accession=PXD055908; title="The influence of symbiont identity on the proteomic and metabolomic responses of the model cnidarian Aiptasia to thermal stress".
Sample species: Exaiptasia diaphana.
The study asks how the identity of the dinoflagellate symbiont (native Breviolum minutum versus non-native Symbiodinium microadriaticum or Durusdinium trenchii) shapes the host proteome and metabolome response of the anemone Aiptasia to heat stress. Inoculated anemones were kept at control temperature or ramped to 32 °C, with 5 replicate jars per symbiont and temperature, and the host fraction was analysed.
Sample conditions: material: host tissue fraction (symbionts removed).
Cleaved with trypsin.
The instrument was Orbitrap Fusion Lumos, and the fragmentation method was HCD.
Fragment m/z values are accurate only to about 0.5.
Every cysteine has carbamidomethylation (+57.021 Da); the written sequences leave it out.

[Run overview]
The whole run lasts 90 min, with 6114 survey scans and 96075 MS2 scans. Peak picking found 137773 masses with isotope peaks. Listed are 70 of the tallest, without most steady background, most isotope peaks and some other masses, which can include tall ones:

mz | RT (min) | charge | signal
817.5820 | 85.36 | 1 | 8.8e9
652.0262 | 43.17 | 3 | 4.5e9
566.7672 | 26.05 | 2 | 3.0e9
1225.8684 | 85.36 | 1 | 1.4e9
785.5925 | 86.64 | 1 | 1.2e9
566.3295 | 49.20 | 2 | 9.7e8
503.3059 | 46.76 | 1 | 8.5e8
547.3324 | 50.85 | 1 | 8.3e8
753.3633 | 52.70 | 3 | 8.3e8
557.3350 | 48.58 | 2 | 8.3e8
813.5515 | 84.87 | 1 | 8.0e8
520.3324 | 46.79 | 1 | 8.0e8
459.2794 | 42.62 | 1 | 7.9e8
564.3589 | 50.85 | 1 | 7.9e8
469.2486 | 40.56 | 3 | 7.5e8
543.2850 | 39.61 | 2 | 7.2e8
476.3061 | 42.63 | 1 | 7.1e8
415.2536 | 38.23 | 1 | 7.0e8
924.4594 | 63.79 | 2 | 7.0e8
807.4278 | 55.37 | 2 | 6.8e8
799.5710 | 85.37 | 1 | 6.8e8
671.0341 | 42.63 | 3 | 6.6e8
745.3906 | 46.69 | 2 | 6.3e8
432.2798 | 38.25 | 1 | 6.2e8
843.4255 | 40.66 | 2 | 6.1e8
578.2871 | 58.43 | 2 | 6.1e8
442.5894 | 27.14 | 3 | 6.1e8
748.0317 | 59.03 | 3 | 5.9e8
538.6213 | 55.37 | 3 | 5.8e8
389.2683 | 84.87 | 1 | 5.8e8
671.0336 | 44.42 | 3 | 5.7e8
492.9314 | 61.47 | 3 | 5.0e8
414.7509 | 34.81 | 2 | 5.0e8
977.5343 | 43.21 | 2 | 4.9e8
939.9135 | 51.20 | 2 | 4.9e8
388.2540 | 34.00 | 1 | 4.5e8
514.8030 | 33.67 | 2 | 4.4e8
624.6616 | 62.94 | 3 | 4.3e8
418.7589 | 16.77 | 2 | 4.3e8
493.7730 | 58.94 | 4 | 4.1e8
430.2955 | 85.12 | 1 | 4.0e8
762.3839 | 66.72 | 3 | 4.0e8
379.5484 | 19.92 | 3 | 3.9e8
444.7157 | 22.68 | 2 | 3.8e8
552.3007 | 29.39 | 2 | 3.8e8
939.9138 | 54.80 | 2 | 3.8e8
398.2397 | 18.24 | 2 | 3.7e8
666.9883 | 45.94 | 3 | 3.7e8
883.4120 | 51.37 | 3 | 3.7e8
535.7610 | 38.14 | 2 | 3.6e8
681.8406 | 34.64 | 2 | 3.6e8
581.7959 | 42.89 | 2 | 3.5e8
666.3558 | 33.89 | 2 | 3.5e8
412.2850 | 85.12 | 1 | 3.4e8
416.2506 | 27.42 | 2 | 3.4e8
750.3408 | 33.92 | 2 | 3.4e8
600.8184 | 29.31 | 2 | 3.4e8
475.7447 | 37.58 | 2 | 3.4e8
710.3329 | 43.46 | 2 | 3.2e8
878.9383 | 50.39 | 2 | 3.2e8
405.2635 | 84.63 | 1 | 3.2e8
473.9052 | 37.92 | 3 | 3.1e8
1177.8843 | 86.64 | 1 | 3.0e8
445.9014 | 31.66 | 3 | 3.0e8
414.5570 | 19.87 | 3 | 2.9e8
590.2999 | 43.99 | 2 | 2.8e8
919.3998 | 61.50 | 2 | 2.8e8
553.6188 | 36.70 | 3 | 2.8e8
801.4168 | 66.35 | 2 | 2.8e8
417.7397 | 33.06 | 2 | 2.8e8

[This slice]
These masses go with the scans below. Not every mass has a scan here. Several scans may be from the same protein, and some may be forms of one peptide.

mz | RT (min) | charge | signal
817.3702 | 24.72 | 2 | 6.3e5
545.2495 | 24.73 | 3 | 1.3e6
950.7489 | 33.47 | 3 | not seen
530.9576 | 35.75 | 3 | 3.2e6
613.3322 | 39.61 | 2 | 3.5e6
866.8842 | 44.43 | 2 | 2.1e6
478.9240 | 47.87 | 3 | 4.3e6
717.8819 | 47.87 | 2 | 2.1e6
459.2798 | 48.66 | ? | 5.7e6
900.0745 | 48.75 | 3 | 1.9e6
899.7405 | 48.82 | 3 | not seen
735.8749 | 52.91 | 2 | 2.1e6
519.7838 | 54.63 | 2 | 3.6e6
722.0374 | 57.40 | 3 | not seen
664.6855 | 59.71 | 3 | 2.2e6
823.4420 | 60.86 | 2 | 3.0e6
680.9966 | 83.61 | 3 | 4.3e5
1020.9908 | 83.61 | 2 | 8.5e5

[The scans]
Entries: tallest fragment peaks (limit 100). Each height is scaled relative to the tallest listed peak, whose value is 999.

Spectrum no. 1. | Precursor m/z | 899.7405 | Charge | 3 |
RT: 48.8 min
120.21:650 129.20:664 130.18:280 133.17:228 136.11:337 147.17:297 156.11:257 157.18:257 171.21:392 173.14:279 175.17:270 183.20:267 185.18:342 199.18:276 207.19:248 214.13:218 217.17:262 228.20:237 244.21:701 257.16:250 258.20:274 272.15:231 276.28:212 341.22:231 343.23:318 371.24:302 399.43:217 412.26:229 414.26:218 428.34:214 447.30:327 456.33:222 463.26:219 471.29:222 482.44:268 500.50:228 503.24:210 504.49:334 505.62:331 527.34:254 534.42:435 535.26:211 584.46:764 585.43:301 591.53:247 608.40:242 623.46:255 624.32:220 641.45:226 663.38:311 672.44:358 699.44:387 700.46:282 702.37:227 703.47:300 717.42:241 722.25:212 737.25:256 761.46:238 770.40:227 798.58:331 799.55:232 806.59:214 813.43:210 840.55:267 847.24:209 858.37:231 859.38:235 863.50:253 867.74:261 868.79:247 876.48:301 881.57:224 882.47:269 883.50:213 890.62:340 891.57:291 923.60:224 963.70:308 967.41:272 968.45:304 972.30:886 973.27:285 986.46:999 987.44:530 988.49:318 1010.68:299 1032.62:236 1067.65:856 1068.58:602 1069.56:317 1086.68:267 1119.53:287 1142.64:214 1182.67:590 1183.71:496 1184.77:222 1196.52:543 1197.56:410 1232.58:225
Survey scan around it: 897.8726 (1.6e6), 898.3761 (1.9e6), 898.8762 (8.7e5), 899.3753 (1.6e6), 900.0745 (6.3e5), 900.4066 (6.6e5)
Likeliest peptide: FSSGM(ox)DNPSFDTNVDGPDVDLRAPK
Posterior probability: 0.99
Other candidates: n/a
From: PDZ domain-containing protein (A0A913X8C2)
Ions assigned:
972.30: y18++
1067.65: y10
584.46: y5
244.21: y2
129.20: y1-H2O
120.21: immonium F
1068.58: y10 M+1
1182.67: y11
1183.71: y11 M+1
534.42: y10++
699.44: y6
798.58: y7
585.43: y5 M+1
1010.68: y9
147.17: y1
1086.68: y20++
217.17: b2-H2O
207.19: a2
641.45: y12++
923.60: y17++
471.29: y4
806.59: y15++

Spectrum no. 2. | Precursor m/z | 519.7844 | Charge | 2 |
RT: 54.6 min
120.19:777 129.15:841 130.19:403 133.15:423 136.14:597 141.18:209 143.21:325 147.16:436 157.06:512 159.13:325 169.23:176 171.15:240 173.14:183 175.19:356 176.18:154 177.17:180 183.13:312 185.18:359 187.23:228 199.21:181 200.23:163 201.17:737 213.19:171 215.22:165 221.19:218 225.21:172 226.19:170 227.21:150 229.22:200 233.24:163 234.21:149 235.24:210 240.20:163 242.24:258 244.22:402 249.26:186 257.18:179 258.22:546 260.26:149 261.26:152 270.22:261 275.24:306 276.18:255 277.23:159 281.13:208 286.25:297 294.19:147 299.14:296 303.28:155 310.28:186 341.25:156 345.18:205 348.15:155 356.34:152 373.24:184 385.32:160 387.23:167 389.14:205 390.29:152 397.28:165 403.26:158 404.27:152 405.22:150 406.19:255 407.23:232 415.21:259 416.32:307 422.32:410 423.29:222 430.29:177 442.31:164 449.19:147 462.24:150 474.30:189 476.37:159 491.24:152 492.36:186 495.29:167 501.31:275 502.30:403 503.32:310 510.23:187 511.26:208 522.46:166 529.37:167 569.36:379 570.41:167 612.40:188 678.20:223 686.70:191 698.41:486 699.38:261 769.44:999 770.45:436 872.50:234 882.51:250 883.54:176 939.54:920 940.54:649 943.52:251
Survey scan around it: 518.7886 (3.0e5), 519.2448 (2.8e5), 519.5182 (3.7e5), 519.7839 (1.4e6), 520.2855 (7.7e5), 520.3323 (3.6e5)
Likeliest peptide: VGLAEFFQK
Posterior probability: 0.99
Other candidates: n/a
From: DUF885 domain-containing protein (A0A913XIH7)
Ions assigned:
769.44: y6
939.54: y8
129.15: a2
120.19: immonium F
940.54: y8 M+1
157.06: b2
698.41: y5
770.45: y6 M+1
147.16: y1
422.32: y3
569.36: y4
275.24: y2
699.38: y5 M+1
270.22: b3
242.24: a3
882.51: y7
257.18: y2-H2O
883.54: y7 M+1
570.41: y4 M+1
341.25: b4

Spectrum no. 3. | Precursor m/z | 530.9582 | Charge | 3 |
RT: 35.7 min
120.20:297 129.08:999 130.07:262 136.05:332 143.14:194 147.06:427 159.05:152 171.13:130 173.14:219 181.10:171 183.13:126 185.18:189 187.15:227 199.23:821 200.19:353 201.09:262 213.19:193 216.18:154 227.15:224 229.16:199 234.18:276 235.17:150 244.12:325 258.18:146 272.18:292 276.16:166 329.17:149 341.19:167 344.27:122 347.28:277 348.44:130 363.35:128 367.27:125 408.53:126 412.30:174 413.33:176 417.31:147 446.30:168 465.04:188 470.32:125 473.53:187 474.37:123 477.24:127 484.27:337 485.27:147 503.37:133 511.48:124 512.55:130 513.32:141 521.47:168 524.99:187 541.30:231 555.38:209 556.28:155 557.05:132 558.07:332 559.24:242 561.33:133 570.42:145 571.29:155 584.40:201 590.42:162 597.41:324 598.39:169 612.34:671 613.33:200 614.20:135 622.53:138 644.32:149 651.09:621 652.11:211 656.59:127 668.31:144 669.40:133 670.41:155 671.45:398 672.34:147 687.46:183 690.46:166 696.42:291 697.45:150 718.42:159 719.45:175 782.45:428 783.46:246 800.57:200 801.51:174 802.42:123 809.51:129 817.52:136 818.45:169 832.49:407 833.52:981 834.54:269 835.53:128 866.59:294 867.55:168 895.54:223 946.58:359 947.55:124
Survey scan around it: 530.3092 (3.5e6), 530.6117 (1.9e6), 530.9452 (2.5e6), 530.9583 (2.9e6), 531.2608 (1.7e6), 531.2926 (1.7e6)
Likeliest peptide: RDPDGALGLVIAHEK
Posterior probability: 0.99
Other candidates: n/a
From: PDZ domain-containing protein (A0A913X8C2)
Ions assigned:
129.08: a1 or y1-H2O
612.34: b6
782.45: b8
147.06: y1
484.27: y4 or b4
244.12: a2
597.41: y5
866.59: y8
272.18: b2
696.42: y6
783.46: b8 M+1
541.30: b5
895.54: b9
613.33: b6 M+1
185.18: b3++
413.33: y3
598.39: y5 M+1
867.55: y8 M+1
276.16: y2
697.45: y6 M+1
258.18: y2-H2O
809.51: y7
363.35: b7++

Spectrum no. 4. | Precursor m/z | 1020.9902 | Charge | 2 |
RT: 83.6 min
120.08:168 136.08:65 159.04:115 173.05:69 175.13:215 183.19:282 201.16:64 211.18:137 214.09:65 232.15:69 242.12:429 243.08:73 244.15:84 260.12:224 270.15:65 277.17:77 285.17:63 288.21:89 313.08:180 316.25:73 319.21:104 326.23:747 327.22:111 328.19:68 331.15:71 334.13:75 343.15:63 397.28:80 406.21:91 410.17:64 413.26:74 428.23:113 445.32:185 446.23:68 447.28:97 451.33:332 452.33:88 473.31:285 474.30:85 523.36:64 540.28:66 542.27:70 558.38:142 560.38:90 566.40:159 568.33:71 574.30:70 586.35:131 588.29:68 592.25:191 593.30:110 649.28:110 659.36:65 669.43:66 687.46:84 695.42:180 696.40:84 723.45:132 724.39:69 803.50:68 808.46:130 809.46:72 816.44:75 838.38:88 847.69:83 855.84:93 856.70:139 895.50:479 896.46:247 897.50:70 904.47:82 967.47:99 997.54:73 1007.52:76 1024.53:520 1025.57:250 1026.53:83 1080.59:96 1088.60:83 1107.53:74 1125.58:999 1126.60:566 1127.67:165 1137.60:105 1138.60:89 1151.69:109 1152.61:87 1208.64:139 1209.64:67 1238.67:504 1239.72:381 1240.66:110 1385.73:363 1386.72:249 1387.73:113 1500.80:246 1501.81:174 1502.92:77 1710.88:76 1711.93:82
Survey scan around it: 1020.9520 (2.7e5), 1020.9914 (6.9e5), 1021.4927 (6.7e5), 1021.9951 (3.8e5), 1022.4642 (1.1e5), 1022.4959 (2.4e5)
Likeliest peptide: DGSAPLDFLTESIEDYIR
Posterior probability: 0.99
Other candidates: n/a
From: DUF885 domain-containing protein (A0A913XIH7)
Ions assigned:
1125.58: y9
1126.60: y9 M+1
1024.53: y8
1238.67: y10
895.50: y7
242.12: b3-H2O
1239.72: y10 M+1
1385.73: y11
451.33: y3
1025.57: y8 M+1
1386.72: y11 M+1
896.46: y7 M+1
1500.80: y12
260.12: b3
175.13: y1
313.08: b4-H2O
695.42: y5
1501.81: y12 M+1
120.08: immonium F
566.40: y4
808.46: y6
428.23: b5
288.21: y2
452.33: y3 M+1
696.40: y5 M+1
1711.93: y14 M+1
1710.88: y14
1007.52: y8-NH3
1107.53: y9-H2O
809.46: y6 M+1
331.15: b4
232.15: a3
173.05: b2
803.50: b8
136.08: immonium Y
270.15: y2-H2O
410.17: b5-H2O
523.36: b6-H2O

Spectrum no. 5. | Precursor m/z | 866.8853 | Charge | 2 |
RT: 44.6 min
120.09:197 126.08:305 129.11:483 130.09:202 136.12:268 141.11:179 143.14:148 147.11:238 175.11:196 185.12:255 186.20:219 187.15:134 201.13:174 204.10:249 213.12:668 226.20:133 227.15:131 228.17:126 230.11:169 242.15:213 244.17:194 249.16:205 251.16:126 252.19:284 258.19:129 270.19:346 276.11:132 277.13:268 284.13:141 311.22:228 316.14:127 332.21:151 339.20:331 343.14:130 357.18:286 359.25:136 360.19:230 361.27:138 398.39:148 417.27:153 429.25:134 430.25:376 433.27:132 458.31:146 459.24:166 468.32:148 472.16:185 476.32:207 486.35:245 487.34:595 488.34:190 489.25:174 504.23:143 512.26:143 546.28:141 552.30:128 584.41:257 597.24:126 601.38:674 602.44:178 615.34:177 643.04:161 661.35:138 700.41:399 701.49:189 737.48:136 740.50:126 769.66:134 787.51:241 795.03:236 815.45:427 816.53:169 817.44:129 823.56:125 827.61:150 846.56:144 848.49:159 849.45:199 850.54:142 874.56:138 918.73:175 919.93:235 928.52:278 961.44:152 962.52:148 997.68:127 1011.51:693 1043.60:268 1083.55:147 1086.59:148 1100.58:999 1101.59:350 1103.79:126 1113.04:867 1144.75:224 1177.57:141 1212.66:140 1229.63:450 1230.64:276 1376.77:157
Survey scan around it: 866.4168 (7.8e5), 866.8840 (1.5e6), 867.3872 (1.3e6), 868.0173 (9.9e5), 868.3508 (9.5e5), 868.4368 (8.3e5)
Likeliest peptide: SGPDFEGDIDVNGPEGK
Posterior probability: 0.99
Other candidates: n/a
From: PDZ domain-containing protein (A0A913X8C2)
Ions assigned:
1100.58: y11
601.38: y6
487.34: y5
129.11: y1-H2O
1229.63: y12
815.45: y8
700.41: y7
430.25: y4
1101.59: y11 M+1
339.20: b4-H2O
357.18: b4
928.52: y9
1230.64: y12 M+1
1043.60: y10
204.10: y2
147.11: y1
795.03: y15++
242.15: b3
476.32: a5
120.09: immonium F
488.34: y5 M+1
701.49: y7 M+1
602.44: y6 M+1
615.34: b6-H2O
816.53: y8 M+1
1376.77: y13
1083.55: y11-NH3
504.23: b5
823.56: y16++

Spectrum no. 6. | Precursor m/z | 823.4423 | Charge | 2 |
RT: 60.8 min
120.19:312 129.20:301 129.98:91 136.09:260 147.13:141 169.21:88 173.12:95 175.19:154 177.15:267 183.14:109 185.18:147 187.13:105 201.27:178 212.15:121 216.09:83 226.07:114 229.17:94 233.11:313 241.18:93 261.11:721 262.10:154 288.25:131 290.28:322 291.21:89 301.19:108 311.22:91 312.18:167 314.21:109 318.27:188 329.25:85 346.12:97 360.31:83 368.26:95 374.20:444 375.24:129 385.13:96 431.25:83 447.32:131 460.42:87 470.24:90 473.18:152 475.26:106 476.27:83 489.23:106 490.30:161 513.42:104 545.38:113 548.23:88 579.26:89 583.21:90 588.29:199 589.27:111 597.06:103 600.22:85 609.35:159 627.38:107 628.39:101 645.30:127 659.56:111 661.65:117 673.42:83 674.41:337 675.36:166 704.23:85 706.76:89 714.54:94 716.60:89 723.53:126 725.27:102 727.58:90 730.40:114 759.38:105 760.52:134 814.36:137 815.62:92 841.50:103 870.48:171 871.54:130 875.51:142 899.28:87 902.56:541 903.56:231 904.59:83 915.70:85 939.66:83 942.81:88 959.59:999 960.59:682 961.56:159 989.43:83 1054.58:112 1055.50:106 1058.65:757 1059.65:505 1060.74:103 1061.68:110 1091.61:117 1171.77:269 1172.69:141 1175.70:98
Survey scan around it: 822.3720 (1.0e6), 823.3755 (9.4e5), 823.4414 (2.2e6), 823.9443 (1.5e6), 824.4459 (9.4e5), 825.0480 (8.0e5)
Likeliest peptide: DVPYIVGPTVDTTLR
Posterior probability: 0.99
Other candidates: n/a
From: PDZ domain-containing protein (A0A913X8C2)
Ions assigned:
959.59: y9
1058.65: y10
960.59: y9 M+1
902.56: y8
1059.65: y10 M+1
1171.77: y11
136.09: immonium Y
903.56: y8 M+1
588.29: b5
312.18: b3
490.30: y4
175.19: y1
1172.69: y11 M+1
447.32: a4
288.25: y2
475.26: b4
187.13: a2
841.50: b8
716.60: y13++

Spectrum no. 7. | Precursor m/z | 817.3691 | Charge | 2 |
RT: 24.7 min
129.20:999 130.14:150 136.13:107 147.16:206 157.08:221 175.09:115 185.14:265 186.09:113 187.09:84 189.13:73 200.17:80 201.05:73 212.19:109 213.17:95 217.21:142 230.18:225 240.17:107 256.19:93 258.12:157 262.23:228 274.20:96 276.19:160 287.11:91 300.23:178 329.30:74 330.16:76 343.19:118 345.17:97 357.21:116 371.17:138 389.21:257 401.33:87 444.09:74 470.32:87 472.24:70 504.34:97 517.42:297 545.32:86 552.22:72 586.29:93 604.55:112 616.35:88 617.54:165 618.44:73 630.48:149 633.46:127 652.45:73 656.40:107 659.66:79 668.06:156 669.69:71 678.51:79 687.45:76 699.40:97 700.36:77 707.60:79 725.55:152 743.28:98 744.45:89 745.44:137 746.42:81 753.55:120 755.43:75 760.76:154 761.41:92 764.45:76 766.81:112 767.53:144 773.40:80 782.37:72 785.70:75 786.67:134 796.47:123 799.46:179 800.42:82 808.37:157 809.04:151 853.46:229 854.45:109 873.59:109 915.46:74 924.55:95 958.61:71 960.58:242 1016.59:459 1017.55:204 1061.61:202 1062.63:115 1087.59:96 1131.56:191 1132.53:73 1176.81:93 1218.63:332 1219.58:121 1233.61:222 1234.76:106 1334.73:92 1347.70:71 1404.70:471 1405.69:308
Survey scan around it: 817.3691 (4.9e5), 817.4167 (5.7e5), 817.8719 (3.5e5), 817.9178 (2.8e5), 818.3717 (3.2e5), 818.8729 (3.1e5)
Likeliest peptide: TKGESDYGYELESR
Posterior probability: 0.99
Other candidates: n/a
From: PDZ domain-containing protein (A0A913X8C2)
Ions assigned:
1404.70: y12
1016.59: y8
1218.63: y10
1405.69: y12 M+1
853.46: y7
262.23: y2
230.18: b2
1017.55: y8 M+1
1131.56: y9
808.37: p-H2O++
633.46: y5
796.47: y6
1219.58: y10 M+1
175.09: y1
212.19: b2-H2O
854.45: y7 M+1
136.13: immonium Y
504.34: y4
287.11: b3
616.35: y5-NH3
764.45: b7-NH3
1132.53: y9 M+1
1347.70: y11

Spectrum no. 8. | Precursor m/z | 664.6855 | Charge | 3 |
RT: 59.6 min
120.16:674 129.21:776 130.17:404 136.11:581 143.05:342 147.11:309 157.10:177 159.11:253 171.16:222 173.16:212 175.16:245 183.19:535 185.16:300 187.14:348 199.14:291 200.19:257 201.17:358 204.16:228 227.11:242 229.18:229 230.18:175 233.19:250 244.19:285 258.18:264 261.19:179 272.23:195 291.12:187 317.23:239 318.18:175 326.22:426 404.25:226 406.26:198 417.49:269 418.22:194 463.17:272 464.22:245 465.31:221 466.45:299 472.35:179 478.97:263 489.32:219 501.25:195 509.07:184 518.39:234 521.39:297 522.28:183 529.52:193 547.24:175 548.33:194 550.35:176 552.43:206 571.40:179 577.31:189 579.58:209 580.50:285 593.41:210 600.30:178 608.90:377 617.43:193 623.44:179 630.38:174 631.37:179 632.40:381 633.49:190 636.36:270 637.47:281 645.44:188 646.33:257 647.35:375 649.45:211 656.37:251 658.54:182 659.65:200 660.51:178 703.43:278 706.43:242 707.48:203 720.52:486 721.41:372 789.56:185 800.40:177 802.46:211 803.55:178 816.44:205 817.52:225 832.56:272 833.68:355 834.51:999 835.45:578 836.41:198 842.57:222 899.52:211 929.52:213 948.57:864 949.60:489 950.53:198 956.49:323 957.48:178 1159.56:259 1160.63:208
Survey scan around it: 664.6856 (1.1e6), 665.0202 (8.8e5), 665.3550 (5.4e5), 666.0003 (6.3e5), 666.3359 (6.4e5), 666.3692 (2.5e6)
Likeliest peptide: LGYKDEQPIDIAQGFIGK
Posterior probability: 0.99
Other candidates: n/a
From: DUF885 domain-containing protein (A0A913XIH7)
Ions assigned:
834.51: b7
948.57: y9
129.21: y1-H2O
120.16: immonium F
136.11: immonium Y
835.45: b7 M+1
949.60: y9 M+1
720.52: y7
632.40: y6-NH3
833.68: y8
147.11: y1
521.39: y5
703.43: y7-NH3
1159.56: b10
706.43: b6
317.23: y3
204.16: y2
171.16: b2
649.45: y6
1160.63: b10 M+1
816.44: b7-H2O
633.49: y6-NH3 M+1
577.31: b5

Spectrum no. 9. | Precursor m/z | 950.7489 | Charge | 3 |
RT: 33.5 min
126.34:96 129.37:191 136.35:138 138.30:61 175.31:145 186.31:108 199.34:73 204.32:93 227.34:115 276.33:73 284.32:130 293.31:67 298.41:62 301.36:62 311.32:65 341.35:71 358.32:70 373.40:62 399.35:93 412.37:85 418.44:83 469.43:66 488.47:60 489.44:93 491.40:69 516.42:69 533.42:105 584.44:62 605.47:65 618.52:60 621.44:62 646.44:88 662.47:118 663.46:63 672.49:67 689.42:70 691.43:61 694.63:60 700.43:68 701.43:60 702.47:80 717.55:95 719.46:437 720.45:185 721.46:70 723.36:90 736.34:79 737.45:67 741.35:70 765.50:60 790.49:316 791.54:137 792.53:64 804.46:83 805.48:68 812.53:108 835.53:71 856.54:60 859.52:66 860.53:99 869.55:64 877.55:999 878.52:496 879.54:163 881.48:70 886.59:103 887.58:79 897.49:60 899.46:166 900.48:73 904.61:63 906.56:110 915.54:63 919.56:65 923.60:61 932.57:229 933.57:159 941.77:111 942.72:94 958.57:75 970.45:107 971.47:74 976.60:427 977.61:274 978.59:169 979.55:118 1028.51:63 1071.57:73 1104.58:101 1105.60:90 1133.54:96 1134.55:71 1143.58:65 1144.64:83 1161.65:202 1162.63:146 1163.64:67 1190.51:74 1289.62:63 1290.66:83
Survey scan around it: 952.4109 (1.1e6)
Likeliest peptide: TKDEM(ox)DYAYGVDGPEGQVSAGGNTNTR as its M+2 isotope
Posterior probability: 0.99
Other candidates: n/a
From: PDZ domain-containing protein (A0A913X8C2)
Ions assigned:
877.55: y9
878.52: y9 M+1
719.46: y7
976.60: y10
790.49: y8
977.61: y10 M+1
1161.65: y12
720.45: y7 M+1
899.46: b7
175.31: y1
791.54: y8 M+1
662.47: y6
970.45: b8
1104.58: y11
860.53: y9-NH3
1133.54: b9
1144.64: y12-NH3
1290.66: y13
702.47: y7-NH3
736.34: b6
958.57: y10-H2O
1190.51: b10
971.47: b8 M+1
276.33: y2
900.48: b7 M+1
1134.55: b9 M+1
881.48: b7-H2O
491.40: y4
859.52: y9-H2O
605.47: y5
311.32: b5++
1289.62: b11
663.46: y6 M+1
621.44: b5
694.63: y14++

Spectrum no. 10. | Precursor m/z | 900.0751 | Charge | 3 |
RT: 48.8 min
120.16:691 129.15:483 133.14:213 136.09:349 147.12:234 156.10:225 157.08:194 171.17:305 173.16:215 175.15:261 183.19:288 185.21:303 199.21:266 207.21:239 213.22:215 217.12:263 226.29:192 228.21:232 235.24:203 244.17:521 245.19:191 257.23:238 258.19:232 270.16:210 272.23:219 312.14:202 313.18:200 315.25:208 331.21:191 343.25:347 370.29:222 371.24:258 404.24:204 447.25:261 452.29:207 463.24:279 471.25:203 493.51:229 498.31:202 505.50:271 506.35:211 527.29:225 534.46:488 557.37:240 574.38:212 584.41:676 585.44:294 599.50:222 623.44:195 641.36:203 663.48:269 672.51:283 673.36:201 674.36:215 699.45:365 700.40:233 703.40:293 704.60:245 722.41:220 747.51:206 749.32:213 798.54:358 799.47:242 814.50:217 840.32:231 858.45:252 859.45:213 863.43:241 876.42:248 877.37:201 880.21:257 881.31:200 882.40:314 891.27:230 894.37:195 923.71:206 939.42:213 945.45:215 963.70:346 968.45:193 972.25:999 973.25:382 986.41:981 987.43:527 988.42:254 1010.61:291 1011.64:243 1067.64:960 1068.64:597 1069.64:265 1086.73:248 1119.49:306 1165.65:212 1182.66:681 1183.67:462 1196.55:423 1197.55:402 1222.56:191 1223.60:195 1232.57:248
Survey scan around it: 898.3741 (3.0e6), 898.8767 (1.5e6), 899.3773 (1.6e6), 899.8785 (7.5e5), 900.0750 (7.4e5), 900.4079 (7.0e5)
Likeliest peptide: FSSGM(ox)DNPSFDTNVDGPDVDLRAPK as its M+1 isotope
Posterior probability: 0.98
Other candidates: n/a
From: PDZ domain-containing protein (A0A913X8C2)
Ions assigned:
972.25: y18++
1067.64: y10
120.16: immonium F
1182.66: y11
584.41: y5
1068.64: y10 M+1
244.17: y2
534.46: y10++
129.15: y1-H2O
1183.67: y11 M+1
699.45: y6
798.54: y7
585.44: y5 M+1
1010.61: y9
217.12: b2-H2O
880.21: y16++
1086.73: y20++
207.21: a2
147.12: y1
939.42: b9
749.32: b14-H2O++ or y14++
1165.65: y11-NH3
315.25: y3
923.71: y17++
641.36: y12++ or b6
471.25: y4

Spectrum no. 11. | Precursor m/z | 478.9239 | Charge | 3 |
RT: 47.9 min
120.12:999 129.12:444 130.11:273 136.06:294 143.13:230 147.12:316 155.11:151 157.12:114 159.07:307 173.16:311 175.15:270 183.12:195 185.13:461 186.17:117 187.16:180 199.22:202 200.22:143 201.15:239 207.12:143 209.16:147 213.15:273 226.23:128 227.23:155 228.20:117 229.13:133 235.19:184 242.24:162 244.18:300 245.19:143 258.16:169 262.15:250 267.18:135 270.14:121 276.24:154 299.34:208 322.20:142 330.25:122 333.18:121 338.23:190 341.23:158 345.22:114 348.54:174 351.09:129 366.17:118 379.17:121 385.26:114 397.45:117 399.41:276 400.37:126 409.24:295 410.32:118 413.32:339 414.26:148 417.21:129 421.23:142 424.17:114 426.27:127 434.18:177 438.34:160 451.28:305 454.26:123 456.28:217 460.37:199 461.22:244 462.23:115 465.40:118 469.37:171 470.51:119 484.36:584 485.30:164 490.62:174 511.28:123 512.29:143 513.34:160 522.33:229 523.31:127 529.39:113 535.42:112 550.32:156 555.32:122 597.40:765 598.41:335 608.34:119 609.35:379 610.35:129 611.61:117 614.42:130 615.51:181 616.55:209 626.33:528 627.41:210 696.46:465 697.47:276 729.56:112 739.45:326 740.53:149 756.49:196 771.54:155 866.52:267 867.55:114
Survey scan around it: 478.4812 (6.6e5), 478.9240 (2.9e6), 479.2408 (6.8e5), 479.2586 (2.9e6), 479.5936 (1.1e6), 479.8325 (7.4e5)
Relative to scan 3, the neutral mass is about 156.10 Da lighter. The peaks in common include that scan's y1, y2, y3, y5, y6 and y8. Moved by the same mass: scan 3's b5 to 385.26 (b4 here), b6 to 456.28 (b5 here), b8 to 626.33 (b7 here), b9 to 739.45 (b8 here).
Likeliest peptide: DPDGALGLVIAHEK
Posterior probability: 0.99
Other candidates: n/a
From: PDZ domain-containing protein (A0A913X8C2)
Ions assigned:
597.40: y5
484.36: y4
626.33: b7
696.46: y6
185.13: a2
129.12: y1-H2O
413.32: y3
598.41: y5 M+1
739.45: b8
147.12: y1
697.47: y6 M+1
213.15: b2
866.52: y8
456.28: b5
627.41: b7 M+1
490.62: y9++
258.16: y2-H2O
485.30: y4 M+1
276.24: y2
740.53: b8 M+1
867.55: y8 M+1
385.26: b4

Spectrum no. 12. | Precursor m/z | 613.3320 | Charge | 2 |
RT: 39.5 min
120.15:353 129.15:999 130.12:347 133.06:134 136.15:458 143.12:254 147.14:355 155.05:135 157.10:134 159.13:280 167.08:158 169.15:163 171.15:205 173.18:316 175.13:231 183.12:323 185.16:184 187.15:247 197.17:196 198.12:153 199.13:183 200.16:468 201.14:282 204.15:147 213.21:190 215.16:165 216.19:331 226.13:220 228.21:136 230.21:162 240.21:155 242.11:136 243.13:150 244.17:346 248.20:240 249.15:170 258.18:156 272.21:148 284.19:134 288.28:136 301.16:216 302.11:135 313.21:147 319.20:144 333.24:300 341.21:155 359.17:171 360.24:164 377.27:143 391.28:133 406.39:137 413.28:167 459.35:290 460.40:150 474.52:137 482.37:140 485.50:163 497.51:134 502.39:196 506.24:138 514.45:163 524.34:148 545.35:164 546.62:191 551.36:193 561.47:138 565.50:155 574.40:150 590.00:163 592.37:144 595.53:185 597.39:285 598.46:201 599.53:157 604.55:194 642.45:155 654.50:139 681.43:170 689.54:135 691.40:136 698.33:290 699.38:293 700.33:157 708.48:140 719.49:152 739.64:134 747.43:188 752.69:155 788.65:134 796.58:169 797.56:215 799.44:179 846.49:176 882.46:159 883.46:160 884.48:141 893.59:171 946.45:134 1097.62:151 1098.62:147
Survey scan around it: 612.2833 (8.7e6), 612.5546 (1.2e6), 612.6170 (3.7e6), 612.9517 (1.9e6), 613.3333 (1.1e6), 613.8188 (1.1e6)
Likeliest peptide: KPDINLPDWK
Posterior probability: 0.90
Other candidates: n/a
From: PDZ domain-containing protein (A0A913X8C2)
Ions assigned:
129.15: y1-H2O
147.14: y1
333.24: y2
159.13: immonium W
226.13: b2
604.55: p-H2O++
893.59: b8
681.43: b6
545.35: y4
341.21: b3
1097.62: y9
313.21: a3

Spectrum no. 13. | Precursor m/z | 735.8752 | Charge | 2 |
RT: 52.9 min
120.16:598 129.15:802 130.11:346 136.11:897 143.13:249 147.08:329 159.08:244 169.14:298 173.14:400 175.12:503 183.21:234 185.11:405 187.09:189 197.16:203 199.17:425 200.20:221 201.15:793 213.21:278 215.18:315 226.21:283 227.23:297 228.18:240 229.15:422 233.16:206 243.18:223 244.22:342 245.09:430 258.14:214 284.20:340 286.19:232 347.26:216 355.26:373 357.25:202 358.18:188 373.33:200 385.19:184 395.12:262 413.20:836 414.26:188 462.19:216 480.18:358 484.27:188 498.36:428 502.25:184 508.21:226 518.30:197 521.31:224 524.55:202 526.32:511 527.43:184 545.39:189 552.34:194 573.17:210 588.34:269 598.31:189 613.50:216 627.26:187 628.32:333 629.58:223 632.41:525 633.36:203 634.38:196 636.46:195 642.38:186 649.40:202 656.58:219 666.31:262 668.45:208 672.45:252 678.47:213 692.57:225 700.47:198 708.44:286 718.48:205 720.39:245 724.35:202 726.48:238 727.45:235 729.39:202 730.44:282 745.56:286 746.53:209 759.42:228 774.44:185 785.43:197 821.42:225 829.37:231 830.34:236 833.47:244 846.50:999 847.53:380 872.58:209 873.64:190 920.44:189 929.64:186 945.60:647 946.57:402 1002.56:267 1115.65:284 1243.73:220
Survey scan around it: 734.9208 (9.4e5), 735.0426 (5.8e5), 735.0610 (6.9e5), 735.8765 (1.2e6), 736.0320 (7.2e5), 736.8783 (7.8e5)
Likeliest peptide: (pyro)-QGDEIVTINGNSIK
Posterior probability: 0.99
Other candidates: n/a
From: PDZ domain-containing protein (A0A913X8C2)
Ions assigned:
846.50: y8
413.20: b4
129.15: y1-H2O
945.60: y9
632.41: y6
526.32: b5
946.57: y9 M+1
847.53: y8 M+1
284.20: b3
147.08: y1
169.14: b2
745.56: y7
708.44: b7-H2O
395.12: b4-H2O
726.48: b7
508.21: b5-H2O
821.42: b8-H2O
347.26: y3
633.36: y6 M+1
373.33: y7++
518.30: y5
414.26: b4 M+1
385.19: a4
527.43: b5 M+1

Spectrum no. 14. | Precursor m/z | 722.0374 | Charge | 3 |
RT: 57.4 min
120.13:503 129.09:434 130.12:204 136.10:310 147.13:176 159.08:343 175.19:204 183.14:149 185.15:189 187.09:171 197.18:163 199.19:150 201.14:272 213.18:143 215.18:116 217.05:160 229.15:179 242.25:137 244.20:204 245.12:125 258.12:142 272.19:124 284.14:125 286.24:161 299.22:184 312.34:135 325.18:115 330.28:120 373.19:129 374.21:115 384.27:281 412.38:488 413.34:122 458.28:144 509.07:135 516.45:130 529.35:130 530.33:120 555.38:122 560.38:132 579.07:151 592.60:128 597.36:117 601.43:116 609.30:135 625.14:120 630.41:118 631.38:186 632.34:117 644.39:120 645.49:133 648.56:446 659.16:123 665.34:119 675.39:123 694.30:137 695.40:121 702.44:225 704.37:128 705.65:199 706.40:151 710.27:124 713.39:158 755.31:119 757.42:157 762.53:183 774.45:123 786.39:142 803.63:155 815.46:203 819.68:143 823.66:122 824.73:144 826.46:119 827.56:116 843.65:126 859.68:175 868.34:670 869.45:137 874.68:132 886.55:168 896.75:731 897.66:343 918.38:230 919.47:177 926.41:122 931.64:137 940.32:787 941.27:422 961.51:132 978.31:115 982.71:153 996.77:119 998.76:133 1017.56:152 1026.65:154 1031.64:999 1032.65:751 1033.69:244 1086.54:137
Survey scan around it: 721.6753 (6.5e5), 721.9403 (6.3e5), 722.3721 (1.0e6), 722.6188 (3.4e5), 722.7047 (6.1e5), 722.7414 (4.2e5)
Likeliest peptide: GDLSGPNLDLRGPDLDISGPR
Posterior probability: 0.99
Other candidates: n/a
From: PDZ domain-containing protein (A0A913X8C2)
Ions assigned:
940.32: y18++
896.75: y17++
868.34: y16++
648.56: y12++
918.38: b18++
175.19: y1
762.53: y14++
286.24: b3
757.42: y7
1026.65: y10
819.68: y15++
258.12: a3
529.35: y5
373.19: b4
704.37: b14++
272.19: y2
644.39: y6
996.77: y19++

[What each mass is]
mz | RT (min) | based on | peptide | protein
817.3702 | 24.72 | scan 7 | TKGESDYGYELESR | PDZ domain-containing protein (A0A913X8C2)
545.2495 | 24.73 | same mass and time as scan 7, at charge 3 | TKGESDYGYELESR | PDZ domain-containing protein (A0A913X8C2)
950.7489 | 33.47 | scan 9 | TKDEM(ox)DYAYGVDGPEGQVSAGGNTNTR as its M+2 isotope | PDZ domain-containing protein (A0A913X8C2)
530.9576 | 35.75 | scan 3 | RDPDGALGLVIAHEK | PDZ domain-containing protein (A0A913X8C2)
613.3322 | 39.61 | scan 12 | KPDINLPDWK | PDZ domain-containing protein (A0A913X8C2)
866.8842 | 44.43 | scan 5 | SGPDFEGDIDVNGPEGK | PDZ domain-containing protein (A0A913X8C2)
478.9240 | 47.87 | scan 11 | DPDGALGLVIAHEK | PDZ domain-containing protein (A0A913X8C2)
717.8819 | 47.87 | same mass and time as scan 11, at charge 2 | DPDGALGLVIAHEK | PDZ domain-containing protein (A0A913X8C2)
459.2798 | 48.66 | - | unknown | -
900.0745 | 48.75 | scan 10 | FSSGM(ox)DNPSFDTNVDGPDVDLRAPK as its M+1 isotope | PDZ domain-containing protein (A0A913X8C2)
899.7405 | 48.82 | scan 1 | FSSGM(ox)DNPSFDTNVDGPDVDLRAPK | PDZ domain-containing protein (A0A913X8C2)
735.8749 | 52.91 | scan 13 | (pyro)-QGDEIVTINGNSIK | PDZ domain-containing protein (A0A913X8C2)
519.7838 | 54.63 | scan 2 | VGLAEFFQK | DUF885 domain-containing protein (A0A913XIH7)
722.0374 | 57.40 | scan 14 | GDLSGPNLDLRGPDLDISGPR | PDZ domain-containing protein (A0A913X8C2)
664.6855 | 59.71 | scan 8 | LGYKDEQPIDIAQGFIGK | DUF885 domain-containing protein (A0A913XIH7)
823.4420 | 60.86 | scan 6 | DVPYIVGPTVDTTLR | PDZ domain-containing protein (A0A913X8C2)
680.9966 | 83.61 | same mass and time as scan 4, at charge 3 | DGSAPLDFLTESIEDYIR | DUF885 domain-containing protein (A0A913XIH7)
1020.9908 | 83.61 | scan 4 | DGSAPLDFLTESIEDYIR | DUF885 domain-containing protein (A0A913XIH7)

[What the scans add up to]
- Scans 1, 3, 5, 6, 7, 9, 10, 11, 12, 13 and 14: 10 peptides of PDZ domain-containing protein (A0A913X8C2). These scans cover residues 164-193, 309-322, 482-495, 560-586, 718-742, 844-853, 1036-1052 and 1192-1212 of its 2006 residues.
- Scans 2, 4 and 8: 3 peptides of DUF885 domain-containing protein (A0A913XIH7). These scans cover residues 55-63, 238-255 and 699-716 of its 766 residues.